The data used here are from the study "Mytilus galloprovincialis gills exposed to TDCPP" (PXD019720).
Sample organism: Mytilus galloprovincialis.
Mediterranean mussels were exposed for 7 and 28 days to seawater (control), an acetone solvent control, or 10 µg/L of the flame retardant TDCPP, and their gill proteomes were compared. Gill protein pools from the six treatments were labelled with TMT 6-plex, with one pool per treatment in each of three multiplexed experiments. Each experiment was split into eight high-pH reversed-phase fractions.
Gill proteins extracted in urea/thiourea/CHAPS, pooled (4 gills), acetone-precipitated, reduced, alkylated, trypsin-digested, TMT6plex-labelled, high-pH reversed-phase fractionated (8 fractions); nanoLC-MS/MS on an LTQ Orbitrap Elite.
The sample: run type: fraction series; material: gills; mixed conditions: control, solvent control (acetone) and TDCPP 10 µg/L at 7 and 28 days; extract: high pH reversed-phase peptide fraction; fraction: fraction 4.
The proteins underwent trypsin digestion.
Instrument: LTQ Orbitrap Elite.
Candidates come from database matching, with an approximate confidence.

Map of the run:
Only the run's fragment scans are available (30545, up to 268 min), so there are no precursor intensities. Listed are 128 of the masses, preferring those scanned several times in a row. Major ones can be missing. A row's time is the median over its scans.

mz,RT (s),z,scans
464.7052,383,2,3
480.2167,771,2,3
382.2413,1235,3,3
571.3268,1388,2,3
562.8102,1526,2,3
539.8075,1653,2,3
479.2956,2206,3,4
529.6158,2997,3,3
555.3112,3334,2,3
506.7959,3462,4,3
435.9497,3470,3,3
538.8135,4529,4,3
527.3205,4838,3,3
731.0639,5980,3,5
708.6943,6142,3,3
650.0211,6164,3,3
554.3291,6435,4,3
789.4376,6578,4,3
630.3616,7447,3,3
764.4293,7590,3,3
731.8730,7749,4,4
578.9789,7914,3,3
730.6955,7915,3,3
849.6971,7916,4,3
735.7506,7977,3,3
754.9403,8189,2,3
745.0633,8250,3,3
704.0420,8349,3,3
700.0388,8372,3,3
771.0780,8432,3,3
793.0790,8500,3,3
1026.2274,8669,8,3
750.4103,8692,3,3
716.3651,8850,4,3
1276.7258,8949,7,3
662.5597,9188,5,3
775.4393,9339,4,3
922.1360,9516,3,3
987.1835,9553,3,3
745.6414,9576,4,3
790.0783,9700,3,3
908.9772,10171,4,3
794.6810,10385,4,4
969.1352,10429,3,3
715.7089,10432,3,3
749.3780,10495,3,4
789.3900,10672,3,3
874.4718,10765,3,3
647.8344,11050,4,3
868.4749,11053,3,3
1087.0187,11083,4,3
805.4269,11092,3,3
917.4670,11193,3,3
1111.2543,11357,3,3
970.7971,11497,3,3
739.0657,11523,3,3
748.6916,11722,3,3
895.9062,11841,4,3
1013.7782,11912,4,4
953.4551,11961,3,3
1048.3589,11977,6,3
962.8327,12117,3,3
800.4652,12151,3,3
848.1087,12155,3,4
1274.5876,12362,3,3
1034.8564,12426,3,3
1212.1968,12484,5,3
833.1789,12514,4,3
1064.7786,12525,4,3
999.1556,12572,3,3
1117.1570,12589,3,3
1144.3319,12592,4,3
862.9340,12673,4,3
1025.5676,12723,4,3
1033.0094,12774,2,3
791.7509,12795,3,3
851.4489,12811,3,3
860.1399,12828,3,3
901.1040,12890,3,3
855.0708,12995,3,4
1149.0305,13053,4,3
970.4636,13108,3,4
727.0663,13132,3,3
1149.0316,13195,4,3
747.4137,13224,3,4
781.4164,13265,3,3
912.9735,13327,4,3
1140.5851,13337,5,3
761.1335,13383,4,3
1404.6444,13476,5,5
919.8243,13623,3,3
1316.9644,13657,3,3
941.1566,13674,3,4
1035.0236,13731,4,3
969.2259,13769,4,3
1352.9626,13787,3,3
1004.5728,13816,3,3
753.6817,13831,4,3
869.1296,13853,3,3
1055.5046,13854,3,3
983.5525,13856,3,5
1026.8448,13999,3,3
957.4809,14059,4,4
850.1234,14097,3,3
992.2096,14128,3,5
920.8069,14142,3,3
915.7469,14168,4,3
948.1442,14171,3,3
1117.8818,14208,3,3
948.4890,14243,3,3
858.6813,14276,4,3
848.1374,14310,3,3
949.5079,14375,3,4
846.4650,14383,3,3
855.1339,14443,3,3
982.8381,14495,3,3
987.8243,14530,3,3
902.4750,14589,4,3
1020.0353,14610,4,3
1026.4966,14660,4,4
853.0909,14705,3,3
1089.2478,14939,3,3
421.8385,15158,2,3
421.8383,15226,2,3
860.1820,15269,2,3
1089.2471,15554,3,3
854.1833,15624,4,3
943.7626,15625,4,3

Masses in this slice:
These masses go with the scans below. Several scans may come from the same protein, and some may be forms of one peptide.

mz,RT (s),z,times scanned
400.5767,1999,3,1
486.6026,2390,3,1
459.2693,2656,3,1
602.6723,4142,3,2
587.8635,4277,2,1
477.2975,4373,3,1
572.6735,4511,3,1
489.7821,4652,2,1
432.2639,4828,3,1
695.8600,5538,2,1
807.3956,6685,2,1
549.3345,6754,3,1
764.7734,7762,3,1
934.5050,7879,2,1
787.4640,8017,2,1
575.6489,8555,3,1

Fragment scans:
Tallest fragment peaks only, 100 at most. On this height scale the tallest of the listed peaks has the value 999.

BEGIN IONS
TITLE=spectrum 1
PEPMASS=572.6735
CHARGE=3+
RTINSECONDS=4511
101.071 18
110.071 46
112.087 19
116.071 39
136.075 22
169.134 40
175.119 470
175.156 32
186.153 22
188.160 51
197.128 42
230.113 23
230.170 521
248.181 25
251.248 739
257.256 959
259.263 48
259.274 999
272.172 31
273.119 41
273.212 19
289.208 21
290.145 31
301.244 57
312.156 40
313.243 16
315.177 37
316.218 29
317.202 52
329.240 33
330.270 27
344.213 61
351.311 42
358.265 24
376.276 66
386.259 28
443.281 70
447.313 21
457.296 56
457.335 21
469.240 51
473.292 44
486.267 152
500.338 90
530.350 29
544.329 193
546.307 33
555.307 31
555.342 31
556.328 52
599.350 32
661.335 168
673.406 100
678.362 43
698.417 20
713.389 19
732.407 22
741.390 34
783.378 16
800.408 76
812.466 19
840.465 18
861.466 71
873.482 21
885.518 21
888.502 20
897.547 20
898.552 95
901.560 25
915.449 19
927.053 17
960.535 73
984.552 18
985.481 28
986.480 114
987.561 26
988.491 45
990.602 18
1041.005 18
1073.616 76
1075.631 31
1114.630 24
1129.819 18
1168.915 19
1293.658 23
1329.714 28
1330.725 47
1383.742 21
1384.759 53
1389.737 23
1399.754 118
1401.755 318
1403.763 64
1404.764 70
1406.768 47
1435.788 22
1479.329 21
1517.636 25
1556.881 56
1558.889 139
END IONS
Peak labels: 230.170 [whole tag], 175.119 [y1], 661.335 [b4], 486.267 [y4], 317.202 [b1], 469.240 [y4-NH3], 273.119 [y2-NH3], 546.307 [b3], 599.350 [y5], 290.145 [y2], 289.208 [a1], 698.417 [y6], 112.087 [R-NH3 immonium], 101.071 [Q immonium]
Leading candidate: [+229.1629]-SQTDK[+229.1629]VIPVDR [good, 90%]

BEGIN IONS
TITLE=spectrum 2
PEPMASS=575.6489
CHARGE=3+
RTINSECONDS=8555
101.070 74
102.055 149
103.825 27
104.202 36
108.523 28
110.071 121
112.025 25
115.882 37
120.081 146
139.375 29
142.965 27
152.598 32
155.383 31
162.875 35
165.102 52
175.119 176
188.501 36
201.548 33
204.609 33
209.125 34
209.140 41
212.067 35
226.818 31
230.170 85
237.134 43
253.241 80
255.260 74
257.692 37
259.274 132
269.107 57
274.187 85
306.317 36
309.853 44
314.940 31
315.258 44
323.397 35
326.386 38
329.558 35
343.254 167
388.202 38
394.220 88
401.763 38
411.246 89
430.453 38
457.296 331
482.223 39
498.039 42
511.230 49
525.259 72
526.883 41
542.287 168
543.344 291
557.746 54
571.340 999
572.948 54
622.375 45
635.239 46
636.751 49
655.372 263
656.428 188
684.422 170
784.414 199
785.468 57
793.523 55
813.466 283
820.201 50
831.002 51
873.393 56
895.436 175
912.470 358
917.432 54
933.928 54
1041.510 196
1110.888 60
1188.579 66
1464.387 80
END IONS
Peak labels: 571.340 [b3], 912.470 [y7], 457.296 [b2], 543.344 [a3], 813.466 [b5], 655.372 [y5], 784.414 [y6], 1041.510 [y8], 656.428 [a4], 175.119 [y1], 684.422 [b4], 542.287 [y4], 343.254 [b1], 102.055 [E immonium], 110.071 [H immonium], 411.246 [y3], 394.220 [y3-NH3], 274.187 [y2], 230.170 [whole tag], 101.070 [Q immonium], 525.259 [y4-NH3], 269.107 [int MH], 785.468 [a5], 511.230 [int ELMH], 315.258 [a1], 237.134 [int HV], 209.140 [int HV-CO]
Leading candidate: [+229.1629]-INNLEQELMHVR [firm, 99%]

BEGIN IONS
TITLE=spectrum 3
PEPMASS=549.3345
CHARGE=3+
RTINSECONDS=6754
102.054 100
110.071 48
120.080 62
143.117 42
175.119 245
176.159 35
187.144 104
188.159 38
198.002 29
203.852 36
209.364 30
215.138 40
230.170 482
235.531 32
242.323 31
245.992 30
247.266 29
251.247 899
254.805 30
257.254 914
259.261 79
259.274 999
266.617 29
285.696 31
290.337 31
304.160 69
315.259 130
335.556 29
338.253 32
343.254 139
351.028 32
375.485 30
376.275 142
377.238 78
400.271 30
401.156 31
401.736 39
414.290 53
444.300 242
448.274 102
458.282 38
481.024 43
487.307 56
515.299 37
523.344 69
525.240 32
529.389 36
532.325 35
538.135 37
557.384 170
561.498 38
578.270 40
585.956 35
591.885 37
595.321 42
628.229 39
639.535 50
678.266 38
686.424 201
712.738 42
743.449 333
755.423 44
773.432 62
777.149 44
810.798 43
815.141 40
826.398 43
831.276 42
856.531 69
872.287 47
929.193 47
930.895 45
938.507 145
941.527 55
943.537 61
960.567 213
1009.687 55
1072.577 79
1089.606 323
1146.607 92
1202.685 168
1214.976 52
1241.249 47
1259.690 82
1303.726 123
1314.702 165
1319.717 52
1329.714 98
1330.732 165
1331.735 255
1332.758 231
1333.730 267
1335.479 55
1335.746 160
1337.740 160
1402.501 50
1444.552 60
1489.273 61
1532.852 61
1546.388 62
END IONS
Peak labels: 230.170 [whole tag], 743.449 [b5], 1089.606 [y7], 175.119 [y1], 444.300 [b2], 960.567 [y6], 686.424 [b4], 557.384 [b3], 1202.685 [y8], 343.254 [b1], 315.259 [a1], 1303.726 [y9], 102.054 [E immonium], 1072.577 [y7-NH3], 856.531 [b6], 304.160 [y2], 773.432 [y4-NH3], 943.537 [y6-NH3], 529.389 [a3]
Leading candidate: [+229.1629]-LTIEGLEK[+229.1629]ER [firm, 99%]

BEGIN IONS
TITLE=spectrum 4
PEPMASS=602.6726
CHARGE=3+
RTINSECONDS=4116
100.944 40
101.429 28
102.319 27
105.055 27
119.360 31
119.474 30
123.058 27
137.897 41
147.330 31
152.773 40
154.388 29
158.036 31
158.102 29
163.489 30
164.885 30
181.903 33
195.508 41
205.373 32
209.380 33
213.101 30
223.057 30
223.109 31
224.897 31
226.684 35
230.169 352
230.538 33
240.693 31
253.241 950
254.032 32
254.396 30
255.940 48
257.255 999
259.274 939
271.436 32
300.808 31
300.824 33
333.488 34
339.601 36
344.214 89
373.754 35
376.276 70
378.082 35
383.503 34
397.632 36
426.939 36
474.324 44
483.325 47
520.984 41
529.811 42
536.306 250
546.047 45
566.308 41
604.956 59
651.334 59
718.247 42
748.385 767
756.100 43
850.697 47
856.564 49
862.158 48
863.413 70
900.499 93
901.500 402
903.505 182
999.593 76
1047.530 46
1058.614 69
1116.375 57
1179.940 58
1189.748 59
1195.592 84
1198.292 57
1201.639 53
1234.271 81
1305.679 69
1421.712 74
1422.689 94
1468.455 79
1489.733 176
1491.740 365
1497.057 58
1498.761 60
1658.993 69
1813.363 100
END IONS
Peak labels: 748.385 [y4], 230.169 [whole tag], 536.306 [y2], 903.505 [parent 2+], 344.214 [b1], 863.413 [y5], 376.276 [y1], 1058.614 [b5], 651.334 [y3], 529.811 [b5 2+]
Leading candidate: [+229.1629]-NLK[+229.1629]EDPDC[+57.0215]K[+229.1629] [firm, 99%]

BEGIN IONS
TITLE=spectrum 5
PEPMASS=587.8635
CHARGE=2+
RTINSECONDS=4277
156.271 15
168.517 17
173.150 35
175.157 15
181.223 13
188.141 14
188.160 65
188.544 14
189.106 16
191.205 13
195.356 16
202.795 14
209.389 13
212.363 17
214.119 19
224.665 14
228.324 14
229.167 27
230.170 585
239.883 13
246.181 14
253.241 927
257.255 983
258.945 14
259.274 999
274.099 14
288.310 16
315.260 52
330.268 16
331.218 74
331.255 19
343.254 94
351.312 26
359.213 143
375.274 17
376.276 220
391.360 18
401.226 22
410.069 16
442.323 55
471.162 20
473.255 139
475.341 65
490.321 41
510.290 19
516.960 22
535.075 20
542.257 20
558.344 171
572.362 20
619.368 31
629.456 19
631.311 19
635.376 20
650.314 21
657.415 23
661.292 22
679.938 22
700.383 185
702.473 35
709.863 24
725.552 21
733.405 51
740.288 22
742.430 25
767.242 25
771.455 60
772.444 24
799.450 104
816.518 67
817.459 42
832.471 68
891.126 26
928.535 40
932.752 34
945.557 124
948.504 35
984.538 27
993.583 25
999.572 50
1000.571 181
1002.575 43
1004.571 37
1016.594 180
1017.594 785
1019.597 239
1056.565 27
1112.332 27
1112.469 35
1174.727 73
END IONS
Peak labels: 230.170 [whole tag], 376.276 [y1], 799.450 [b6], 343.254 [b1], 1174.727 [parent], 832.471 [y6], 771.455 [a6], 442.323 [b2], 315.260 [a1], 733.405 [y5], 490.321 [y3], 619.368 [y4], 742.430 [b5]
Leading candidate: [+229.1629]-LVNEGGK[+229.1629] [fair, 80%]

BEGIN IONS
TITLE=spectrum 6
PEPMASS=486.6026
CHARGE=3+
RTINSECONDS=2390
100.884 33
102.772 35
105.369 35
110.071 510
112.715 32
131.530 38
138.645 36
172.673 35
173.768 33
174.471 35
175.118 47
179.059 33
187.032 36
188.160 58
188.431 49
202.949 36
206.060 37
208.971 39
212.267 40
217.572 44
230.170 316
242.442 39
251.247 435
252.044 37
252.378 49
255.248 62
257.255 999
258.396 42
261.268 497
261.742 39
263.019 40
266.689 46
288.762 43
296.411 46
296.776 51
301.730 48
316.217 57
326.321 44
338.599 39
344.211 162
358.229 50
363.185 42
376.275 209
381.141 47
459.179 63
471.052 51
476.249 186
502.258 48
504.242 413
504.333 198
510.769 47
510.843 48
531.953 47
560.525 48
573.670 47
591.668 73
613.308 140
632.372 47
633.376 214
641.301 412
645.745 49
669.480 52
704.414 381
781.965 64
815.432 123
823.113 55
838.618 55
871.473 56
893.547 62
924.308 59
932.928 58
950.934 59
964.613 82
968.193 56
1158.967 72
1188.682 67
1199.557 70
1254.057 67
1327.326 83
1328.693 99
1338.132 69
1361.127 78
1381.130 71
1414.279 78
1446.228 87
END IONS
Peak labels: 110.071 [H immonium], 504.242 [b2], 641.301 [b3], 704.414 [y4], 230.170 [whole tag], 633.376 [y3], 376.275 [y1], 504.333 [y2], 476.249 [a2], 344.211 [b1], 613.308 [a3], 316.217 [a1]
Leading candidate: [+229.1629]-NC[+57.0215]HLAEQK[+229.1629] [firm, 99%]

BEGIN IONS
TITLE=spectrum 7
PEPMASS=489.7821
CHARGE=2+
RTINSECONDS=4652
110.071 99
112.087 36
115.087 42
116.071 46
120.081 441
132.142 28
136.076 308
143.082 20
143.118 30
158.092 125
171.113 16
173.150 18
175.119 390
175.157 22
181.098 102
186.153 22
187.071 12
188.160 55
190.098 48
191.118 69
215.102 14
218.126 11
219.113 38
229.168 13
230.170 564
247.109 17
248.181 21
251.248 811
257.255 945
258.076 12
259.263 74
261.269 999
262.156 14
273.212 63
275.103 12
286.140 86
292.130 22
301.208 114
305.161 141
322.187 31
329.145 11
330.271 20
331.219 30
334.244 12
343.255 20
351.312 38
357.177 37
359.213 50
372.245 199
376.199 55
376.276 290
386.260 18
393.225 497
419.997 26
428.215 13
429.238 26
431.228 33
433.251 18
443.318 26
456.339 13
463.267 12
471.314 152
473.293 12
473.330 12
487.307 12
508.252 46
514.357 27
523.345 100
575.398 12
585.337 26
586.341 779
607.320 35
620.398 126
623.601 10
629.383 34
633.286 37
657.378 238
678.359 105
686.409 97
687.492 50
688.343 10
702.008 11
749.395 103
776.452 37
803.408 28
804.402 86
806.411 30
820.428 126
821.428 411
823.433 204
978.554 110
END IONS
Peak labels: no assignments
Leading candidate: none found

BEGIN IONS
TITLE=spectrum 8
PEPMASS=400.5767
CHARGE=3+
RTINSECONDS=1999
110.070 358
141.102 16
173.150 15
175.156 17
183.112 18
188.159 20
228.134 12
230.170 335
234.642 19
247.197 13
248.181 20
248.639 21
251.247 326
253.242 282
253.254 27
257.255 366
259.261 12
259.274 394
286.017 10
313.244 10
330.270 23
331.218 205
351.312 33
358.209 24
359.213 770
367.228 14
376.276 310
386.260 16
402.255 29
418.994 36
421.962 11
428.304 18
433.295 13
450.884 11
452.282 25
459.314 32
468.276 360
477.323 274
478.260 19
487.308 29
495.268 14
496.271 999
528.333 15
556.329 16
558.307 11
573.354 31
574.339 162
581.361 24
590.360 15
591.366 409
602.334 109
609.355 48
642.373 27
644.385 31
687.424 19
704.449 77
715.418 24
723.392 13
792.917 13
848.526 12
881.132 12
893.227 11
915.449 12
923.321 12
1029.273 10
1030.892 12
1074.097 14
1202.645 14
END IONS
Peak labels: 496.271 [b2], 359.213 [b1], 591.366 [y4], 468.276 [a2], 110.070 [H immonium], 230.170 [whole tag], 376.276 [y1], 331.218 [a1], 574.339 [y4-NH3], 704.449 [y5], 609.355 [b3], 573.354 [y4-H2O], 487.308 [y3-NH3], 581.361 [a3], 248.639 [b2 2+], 478.260 [b2-H2O], 687.424 [y5-NH3], 433.295 [y2]
Leading candidate: [+229.1629]-EHLSAGK[+229.1629] [firm, 98%]

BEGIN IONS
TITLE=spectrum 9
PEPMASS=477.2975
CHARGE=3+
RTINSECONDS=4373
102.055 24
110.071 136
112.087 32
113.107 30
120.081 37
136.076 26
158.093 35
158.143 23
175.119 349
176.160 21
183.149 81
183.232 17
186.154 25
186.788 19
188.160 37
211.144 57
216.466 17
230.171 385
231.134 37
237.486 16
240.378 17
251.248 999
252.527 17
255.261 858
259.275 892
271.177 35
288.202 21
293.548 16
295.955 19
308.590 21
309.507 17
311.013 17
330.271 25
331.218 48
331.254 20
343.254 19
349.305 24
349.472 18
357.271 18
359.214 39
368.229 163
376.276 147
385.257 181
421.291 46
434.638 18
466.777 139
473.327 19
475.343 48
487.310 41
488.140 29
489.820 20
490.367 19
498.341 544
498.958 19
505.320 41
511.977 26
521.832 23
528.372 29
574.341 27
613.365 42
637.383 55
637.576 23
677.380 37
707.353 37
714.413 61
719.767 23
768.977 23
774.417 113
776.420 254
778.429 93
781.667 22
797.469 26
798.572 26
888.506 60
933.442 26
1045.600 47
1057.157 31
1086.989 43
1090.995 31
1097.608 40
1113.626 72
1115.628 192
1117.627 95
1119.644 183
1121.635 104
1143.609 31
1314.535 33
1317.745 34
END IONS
Peak labels: 498.341 [y4], 230.171 [whole tag], 175.119 [y1], 385.257 [y3], 368.229 [y3-NH3], 466.777 [b4 2+], 714.413 [y6], 331.218 [a1], 613.365 [y5], 359.214 [b1], 271.177 [y2-NH3], 158.093 [y1-NH3], 112.087 [R-NH3 immonium], 574.341 [int K[+229.1629]TD], 102.055 [E immonium], 288.202 [y2]
Leading candidate: [+229.1629]-EK[+229.1629]TDIPIR [firm, 99%]

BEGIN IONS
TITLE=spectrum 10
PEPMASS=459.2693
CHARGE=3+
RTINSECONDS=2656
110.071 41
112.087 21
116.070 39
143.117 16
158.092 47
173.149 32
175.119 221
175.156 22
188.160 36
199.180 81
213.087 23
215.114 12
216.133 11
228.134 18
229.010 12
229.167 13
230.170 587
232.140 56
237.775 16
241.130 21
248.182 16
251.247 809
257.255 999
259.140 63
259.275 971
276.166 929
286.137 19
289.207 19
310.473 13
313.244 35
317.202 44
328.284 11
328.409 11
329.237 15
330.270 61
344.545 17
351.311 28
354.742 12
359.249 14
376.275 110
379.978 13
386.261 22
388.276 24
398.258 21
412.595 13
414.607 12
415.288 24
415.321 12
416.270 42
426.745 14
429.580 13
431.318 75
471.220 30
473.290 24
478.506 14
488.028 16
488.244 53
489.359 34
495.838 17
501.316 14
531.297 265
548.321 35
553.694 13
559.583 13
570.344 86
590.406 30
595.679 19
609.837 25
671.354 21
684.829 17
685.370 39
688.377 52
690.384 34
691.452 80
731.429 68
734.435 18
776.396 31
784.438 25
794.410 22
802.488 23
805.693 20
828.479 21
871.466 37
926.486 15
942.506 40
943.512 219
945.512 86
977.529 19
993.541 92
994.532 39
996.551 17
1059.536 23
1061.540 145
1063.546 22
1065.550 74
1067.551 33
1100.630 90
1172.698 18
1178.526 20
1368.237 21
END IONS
Peak labels: 276.166 [y2], 230.170 [whole tag], 531.297 [b3], 175.119 [y1], 943.512 [y6-NH3], 1100.630 [b6], 570.344 [int DK[+229.1629]P], 259.140 [y2-NH3], 488.244 [y4], 158.092 [y1-NH3], 317.202 [b1], 416.270 [b2], 685.370 [int DK[+229.1629]PD], 471.220 [y4-NH3], 388.276 [a2], 112.087 [R-NH3 immonium], 398.258 [b2-H2O], 828.479 [y5-NH3], 289.207 [a1]
Leading candidate: [+229.1629]-SVDK[+229.1629]PDTR [good, 90%]

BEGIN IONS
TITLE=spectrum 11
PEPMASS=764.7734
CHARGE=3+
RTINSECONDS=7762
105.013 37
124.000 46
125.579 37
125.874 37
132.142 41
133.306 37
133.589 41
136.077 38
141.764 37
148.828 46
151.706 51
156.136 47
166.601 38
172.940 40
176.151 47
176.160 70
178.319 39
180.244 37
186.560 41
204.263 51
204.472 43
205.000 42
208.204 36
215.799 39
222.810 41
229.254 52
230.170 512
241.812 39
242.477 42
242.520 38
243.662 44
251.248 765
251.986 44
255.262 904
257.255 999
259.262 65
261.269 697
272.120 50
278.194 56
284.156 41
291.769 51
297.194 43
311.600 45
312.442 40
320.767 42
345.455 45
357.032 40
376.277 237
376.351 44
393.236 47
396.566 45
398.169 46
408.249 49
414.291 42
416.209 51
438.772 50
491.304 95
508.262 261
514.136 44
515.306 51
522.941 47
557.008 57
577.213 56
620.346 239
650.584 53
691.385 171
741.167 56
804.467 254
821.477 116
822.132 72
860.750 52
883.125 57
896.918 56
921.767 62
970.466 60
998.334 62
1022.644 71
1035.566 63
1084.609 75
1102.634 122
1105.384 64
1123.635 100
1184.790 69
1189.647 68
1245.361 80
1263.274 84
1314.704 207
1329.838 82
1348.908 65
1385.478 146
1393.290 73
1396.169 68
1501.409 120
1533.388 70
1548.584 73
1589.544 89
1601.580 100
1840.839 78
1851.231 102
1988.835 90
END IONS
Peak labels: 230.170 [whole tag], 508.262 [b2], 804.467 [y5], 620.346 [y3], 376.277 [y1], 1314.704 [y10], 691.385 [y4], 1102.634 [y8], 491.304 [y2], 393.236 [b1], 136.077 [Y immonium]
Leading candidate: [+229.1629]-YDLK[+229.1629]PDNAILAEDK[+229.1629] [firm, 99%]

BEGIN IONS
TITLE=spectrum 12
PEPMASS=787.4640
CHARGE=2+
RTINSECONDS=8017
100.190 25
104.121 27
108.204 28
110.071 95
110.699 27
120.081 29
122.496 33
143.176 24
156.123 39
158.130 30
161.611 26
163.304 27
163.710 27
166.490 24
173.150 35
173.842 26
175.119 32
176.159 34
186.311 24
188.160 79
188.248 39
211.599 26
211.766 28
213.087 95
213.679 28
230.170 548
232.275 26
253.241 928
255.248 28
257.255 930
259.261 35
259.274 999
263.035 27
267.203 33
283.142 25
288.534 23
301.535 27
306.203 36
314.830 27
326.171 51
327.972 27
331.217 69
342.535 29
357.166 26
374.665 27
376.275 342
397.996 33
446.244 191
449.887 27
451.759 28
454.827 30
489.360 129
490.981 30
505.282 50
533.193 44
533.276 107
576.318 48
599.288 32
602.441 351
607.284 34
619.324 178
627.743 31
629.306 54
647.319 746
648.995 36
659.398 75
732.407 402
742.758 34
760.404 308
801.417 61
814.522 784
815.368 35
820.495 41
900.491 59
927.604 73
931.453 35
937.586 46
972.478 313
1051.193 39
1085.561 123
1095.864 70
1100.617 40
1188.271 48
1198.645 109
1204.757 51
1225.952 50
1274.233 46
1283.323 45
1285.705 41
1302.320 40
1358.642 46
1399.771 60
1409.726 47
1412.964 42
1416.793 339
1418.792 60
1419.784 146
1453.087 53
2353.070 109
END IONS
Peak labels: 814.522 [y5], 647.319 [b4], 230.170 [whole tag], 732.407 [a5], 602.441 [y3], 376.275 [y1], 972.478 [b7], 760.404 [b5], 446.244 [b2], 619.324 [a4], 489.360 [y2], 1085.561 [b8], 1198.645 [b9], 533.276 [b3], 927.604 [y6], 331.217 [b1], 629.306 [b4-H2O], 326.171 [int IPD], 505.282 [a3]
Leading candidate: [+229.1629]-TDSNIPDLIK[+229.1629] [firm, 99%]

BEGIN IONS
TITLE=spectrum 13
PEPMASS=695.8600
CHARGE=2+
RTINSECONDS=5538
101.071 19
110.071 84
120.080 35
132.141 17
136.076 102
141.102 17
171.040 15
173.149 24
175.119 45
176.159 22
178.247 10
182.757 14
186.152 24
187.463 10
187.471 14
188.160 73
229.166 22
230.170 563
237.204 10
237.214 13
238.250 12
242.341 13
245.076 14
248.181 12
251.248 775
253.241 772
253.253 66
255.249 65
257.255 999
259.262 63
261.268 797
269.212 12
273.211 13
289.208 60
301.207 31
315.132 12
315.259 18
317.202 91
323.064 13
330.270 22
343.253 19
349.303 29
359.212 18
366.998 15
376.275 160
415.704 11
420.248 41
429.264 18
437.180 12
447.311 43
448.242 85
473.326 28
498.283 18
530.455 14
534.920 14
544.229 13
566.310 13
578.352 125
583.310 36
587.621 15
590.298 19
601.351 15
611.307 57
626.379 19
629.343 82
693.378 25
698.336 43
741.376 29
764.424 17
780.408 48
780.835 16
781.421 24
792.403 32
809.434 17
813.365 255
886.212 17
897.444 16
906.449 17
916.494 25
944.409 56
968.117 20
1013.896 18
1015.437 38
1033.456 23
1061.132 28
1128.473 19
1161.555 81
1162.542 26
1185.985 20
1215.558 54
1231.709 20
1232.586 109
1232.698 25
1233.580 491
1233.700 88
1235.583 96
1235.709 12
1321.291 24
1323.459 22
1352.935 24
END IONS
Peak labels: 230.170 [whole tag], 813.365 [b5], 376.275 [y1], 578.352 [y3], 136.076 [Y immonium], 317.202 [b1], 448.242 [b2], 289.208 [a1], 611.307 [b3], 944.409 [b6], 780.408 [y5], 698.336 [b4], 447.311 [y2], 420.248 [a2], 1015.437 [b7], 583.310 [a3], 693.378 [y4]
Leading candidate: [+229.1629]-SMYSDMAK[+229.1629] [firm, 99%]

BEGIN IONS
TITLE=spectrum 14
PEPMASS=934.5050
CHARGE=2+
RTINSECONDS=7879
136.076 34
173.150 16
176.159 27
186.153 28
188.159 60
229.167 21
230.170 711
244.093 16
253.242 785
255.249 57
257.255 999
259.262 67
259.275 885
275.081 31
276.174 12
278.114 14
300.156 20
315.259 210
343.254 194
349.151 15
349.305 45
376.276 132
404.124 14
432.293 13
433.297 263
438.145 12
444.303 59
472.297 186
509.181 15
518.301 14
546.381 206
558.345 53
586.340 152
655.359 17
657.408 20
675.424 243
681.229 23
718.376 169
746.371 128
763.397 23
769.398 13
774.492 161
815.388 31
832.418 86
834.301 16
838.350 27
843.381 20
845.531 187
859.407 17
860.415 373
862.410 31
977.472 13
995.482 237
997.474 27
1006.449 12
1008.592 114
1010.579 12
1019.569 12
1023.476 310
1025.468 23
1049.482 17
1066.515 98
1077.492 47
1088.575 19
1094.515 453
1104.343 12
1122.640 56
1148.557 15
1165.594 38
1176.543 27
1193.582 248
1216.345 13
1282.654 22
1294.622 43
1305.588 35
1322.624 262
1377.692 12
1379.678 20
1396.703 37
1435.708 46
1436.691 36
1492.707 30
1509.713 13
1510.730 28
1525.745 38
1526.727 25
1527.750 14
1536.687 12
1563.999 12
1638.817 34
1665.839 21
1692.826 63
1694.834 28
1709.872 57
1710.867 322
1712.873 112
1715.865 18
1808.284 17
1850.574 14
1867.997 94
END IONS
Peak labels: 230.170 [whole tag], 1094.515 [b7], 860.415 [b5], 1023.476 [b6], 433.297 [y2], 1322.624 [b9], 1193.582 [b8], 675.424 [y4], 995.482 [a6], 315.259 [a1], 546.381 [y3], 343.254 [b1], 845.531 [y6], 472.297 [b2], 718.376 [a4], 774.492 [y5], 586.340 [b3], 376.276 [y1], 746.371 [b4], 1008.592 [y7], 1066.515 [a7], 1867.997 [parent], 832.418 [a5], 444.303 [a2], 1122.640 [y8], 558.345 [a3], 1077.492 [b7-NH3], 1435.708 [b10], 1294.622 [a9], 1525.745 [y11], 1165.594 [a8], 1396.703 [y10], 1305.588 [b9-NH3], 136.076 [Y immonium], 275.081 [int NC[+57.0215]], 657.408 [y4-H2O], 1379.678 [y10-NH3], 843.381 [b5-NH3], 300.156 [int AVE], 244.093 [int EN], 509.181 [int C[+57.0215]NYA], 349.151 [int NYA], 404.124 [int ENC[+57.0215]], 278.114 [int NY], 438.145 [int C[+57.0215]NY], 1006.449 [b6-NH3]
Leading candidate: [+229.1629]-LENC[+57.0215]NYAVELGK[+229.1629] [firm, 99%]

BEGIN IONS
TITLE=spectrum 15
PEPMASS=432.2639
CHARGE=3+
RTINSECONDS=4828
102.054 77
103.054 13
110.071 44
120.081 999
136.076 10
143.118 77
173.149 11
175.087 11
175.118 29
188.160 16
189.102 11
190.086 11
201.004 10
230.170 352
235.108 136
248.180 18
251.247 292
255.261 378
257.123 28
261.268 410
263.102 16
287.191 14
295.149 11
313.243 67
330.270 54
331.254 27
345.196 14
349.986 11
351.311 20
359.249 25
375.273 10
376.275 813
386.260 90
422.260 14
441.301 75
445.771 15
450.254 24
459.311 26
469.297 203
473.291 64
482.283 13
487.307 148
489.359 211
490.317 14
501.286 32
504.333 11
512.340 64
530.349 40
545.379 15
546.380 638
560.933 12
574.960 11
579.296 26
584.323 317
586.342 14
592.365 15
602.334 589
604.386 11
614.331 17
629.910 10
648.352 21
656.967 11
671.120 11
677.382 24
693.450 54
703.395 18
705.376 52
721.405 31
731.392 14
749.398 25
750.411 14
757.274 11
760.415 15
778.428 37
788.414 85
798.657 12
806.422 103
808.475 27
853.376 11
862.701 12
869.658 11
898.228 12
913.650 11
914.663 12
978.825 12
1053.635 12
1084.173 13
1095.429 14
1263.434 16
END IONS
Peak labels: 120.081 [F immonium], 376.275 [y1], 546.380 [y3], 602.334 [b3], 230.170 [whole tag], 584.323 [b3-H2O], 489.359 [y2], 469.297 [b2-H2O], 487.307 [b2], 235.108 [int DF-CO], 806.422 [b5], 788.414 [b5-H2O], 102.054 [a1], 473.291 [int K[+229.1629]D], 693.450 [y4], 778.428 [a5], 721.405 [a4], 808.475 [y5], 459.311 [a2], 359.249 [y1-NH3], 749.398 [b4], 677.382 [int K[+229.1629]DFG], 263.102 [int DF], 731.392 [b4-H2O]
Leading candidate: EK[+229.1629]DFGIK[+229.1629] [firm, 99%]

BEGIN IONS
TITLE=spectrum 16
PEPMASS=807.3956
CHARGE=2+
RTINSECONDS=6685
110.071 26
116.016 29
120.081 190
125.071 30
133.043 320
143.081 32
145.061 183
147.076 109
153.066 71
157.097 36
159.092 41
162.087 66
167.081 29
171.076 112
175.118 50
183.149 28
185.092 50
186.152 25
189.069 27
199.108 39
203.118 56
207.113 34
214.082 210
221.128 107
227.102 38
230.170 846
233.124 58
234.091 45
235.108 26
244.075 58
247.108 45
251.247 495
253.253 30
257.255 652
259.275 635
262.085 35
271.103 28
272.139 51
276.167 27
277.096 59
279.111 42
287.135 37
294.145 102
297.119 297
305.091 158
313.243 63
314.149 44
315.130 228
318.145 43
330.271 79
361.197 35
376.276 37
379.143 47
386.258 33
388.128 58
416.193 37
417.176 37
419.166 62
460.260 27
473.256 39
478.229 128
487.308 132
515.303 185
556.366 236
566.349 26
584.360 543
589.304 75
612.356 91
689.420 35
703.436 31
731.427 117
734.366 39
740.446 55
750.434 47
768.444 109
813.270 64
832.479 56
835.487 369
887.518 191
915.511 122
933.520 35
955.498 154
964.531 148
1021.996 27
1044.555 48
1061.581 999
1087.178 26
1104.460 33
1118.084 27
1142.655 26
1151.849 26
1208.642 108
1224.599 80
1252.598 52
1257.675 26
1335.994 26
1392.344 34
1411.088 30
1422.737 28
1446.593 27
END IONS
Peak labels: 1061.581 [y7], 230.170 [whole tag], 584.360 [int PEK[+229.1629]], 835.487 [y5], 133.043 [C(cam) immonium], 120.081 [F immonium], 145.061 [b2], 305.091 [b3], 964.531 [y6], 478.229 [y4], 915.511 [int PEK[+229.1629]PSF], 731.427 [int FPEK[+229.1629]], 147.076 [y1], 768.444 [int PEK[+229.1629]PS], 1208.642 [y8], 294.145 [y2], 277.096 [a3], 388.128 [b4-H2O], 1044.555 [y7-NH3], 734.366 [b11 2+], 689.420 [int K[+229.1629]PSF], 566.349 [int PEK[+229.1629]-H2O]
Leading candidate: SGC[+57.0215]TFPEK[+229.1629]PSFQ [firm, 99%]

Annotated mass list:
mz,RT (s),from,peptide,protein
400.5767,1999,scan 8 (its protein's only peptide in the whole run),[+229.1629]-EHLSAGK[+229.1629],Rho GTPase-activating protein 18/28/40 (A0A8B6BDD0) (rests on one peptide)
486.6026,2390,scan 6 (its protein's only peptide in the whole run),[+229.1629]-NC[+57.0215]HLAEQK[+229.1629],Lipoxygenase (A0A8B6H5J0) (rests on one peptide)
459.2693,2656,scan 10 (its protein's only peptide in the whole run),[+229.1629]-SVDK[+229.1629]PDTR,Signal recognition particle subunit SRP72 (A0A8B6EM39) (rests on one peptide)
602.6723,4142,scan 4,[+229.1629]-NLK[+229.1629]EDPDC[+57.0215]K[+229.1629],Plastin-3 (A0A8B6C763)
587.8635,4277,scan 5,[+229.1629]-LVNEGGK[+229.1629] (uncertain),"LTD domain-containing protein (A0A8B6BUK4), if the peptide is right"
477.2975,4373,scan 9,[+229.1629]-EK[+229.1629]TDIPIR,Uncharacterized protein (A0A8B6E764)
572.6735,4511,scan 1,[+229.1629]-SQTDK[+229.1629]VIPVDR,Microtubule-associated protein RP/EB family member 1 (A0A8B6D1I6)
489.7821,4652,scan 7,unlabelled,-
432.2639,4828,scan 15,EK[+229.1629]DFGIK[+229.1629],Plastin-3 (A0A8B6C763)
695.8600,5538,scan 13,[+229.1629]-SMYSDMAK[+229.1629],Adenosine kinase (A0A8B6EPD4)
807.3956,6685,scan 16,SGC[+57.0215]TFPEK[+229.1629]PSFQ,Adenosine kinase (A0A8B6EPD4)
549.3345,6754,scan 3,[+229.1629]-LTIEGLEK[+229.1629]ER,Microtubule-associated protein RP/EB family member 1 (A0A8B6D1I6)
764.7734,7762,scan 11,[+229.1629]-YDLK[+229.1629]PDNAILAEDK[+229.1629],Adenosine kinase (A0A8B6EPD4)
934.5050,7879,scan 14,[+229.1629]-LENC[+57.0215]NYAVELGK[+229.1629],Plastin-3 (A0A8B6C763)
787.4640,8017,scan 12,[+229.1629]-TDSNIPDLIK[+229.1629],LTD domain-containing protein (A0A8B6BUK4)
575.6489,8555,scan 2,[+229.1629]-INNLEQELMHVR,LTD domain-containing protein (A0A8B6BUK4)

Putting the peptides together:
- Scans 1 and 3: 2 peptides of Microtubule-associated protein RP/EB family member 1 (MGAL_10B003077, A0A8B6D1I6). These scans cover residues 85-95 and 205-214 of its 270 residues.
- Scans 2 and 12: 2 peptides of LTD domain-containing protein (MGAL_10B025541, A0A8B6BUK4). These scans cover residues 346-357 and 446-455 of its 1108 residues. Scan 5 may belong here too.
- Scans 4, 14 and 15: 3 peptides of Plastin-3 (MGAL_10B016256, A0A8B6C763). These scans cover residues 83-89, 133-141 and 449-460 of its 623 residues.
- Scans 11, 13 and 16: 3 peptides of Adenosine kinase (MGAL_10B025993, A0A8B6EPD4). These scans cover residues 54-67, 70-77 and 357-368 of its 368 residues.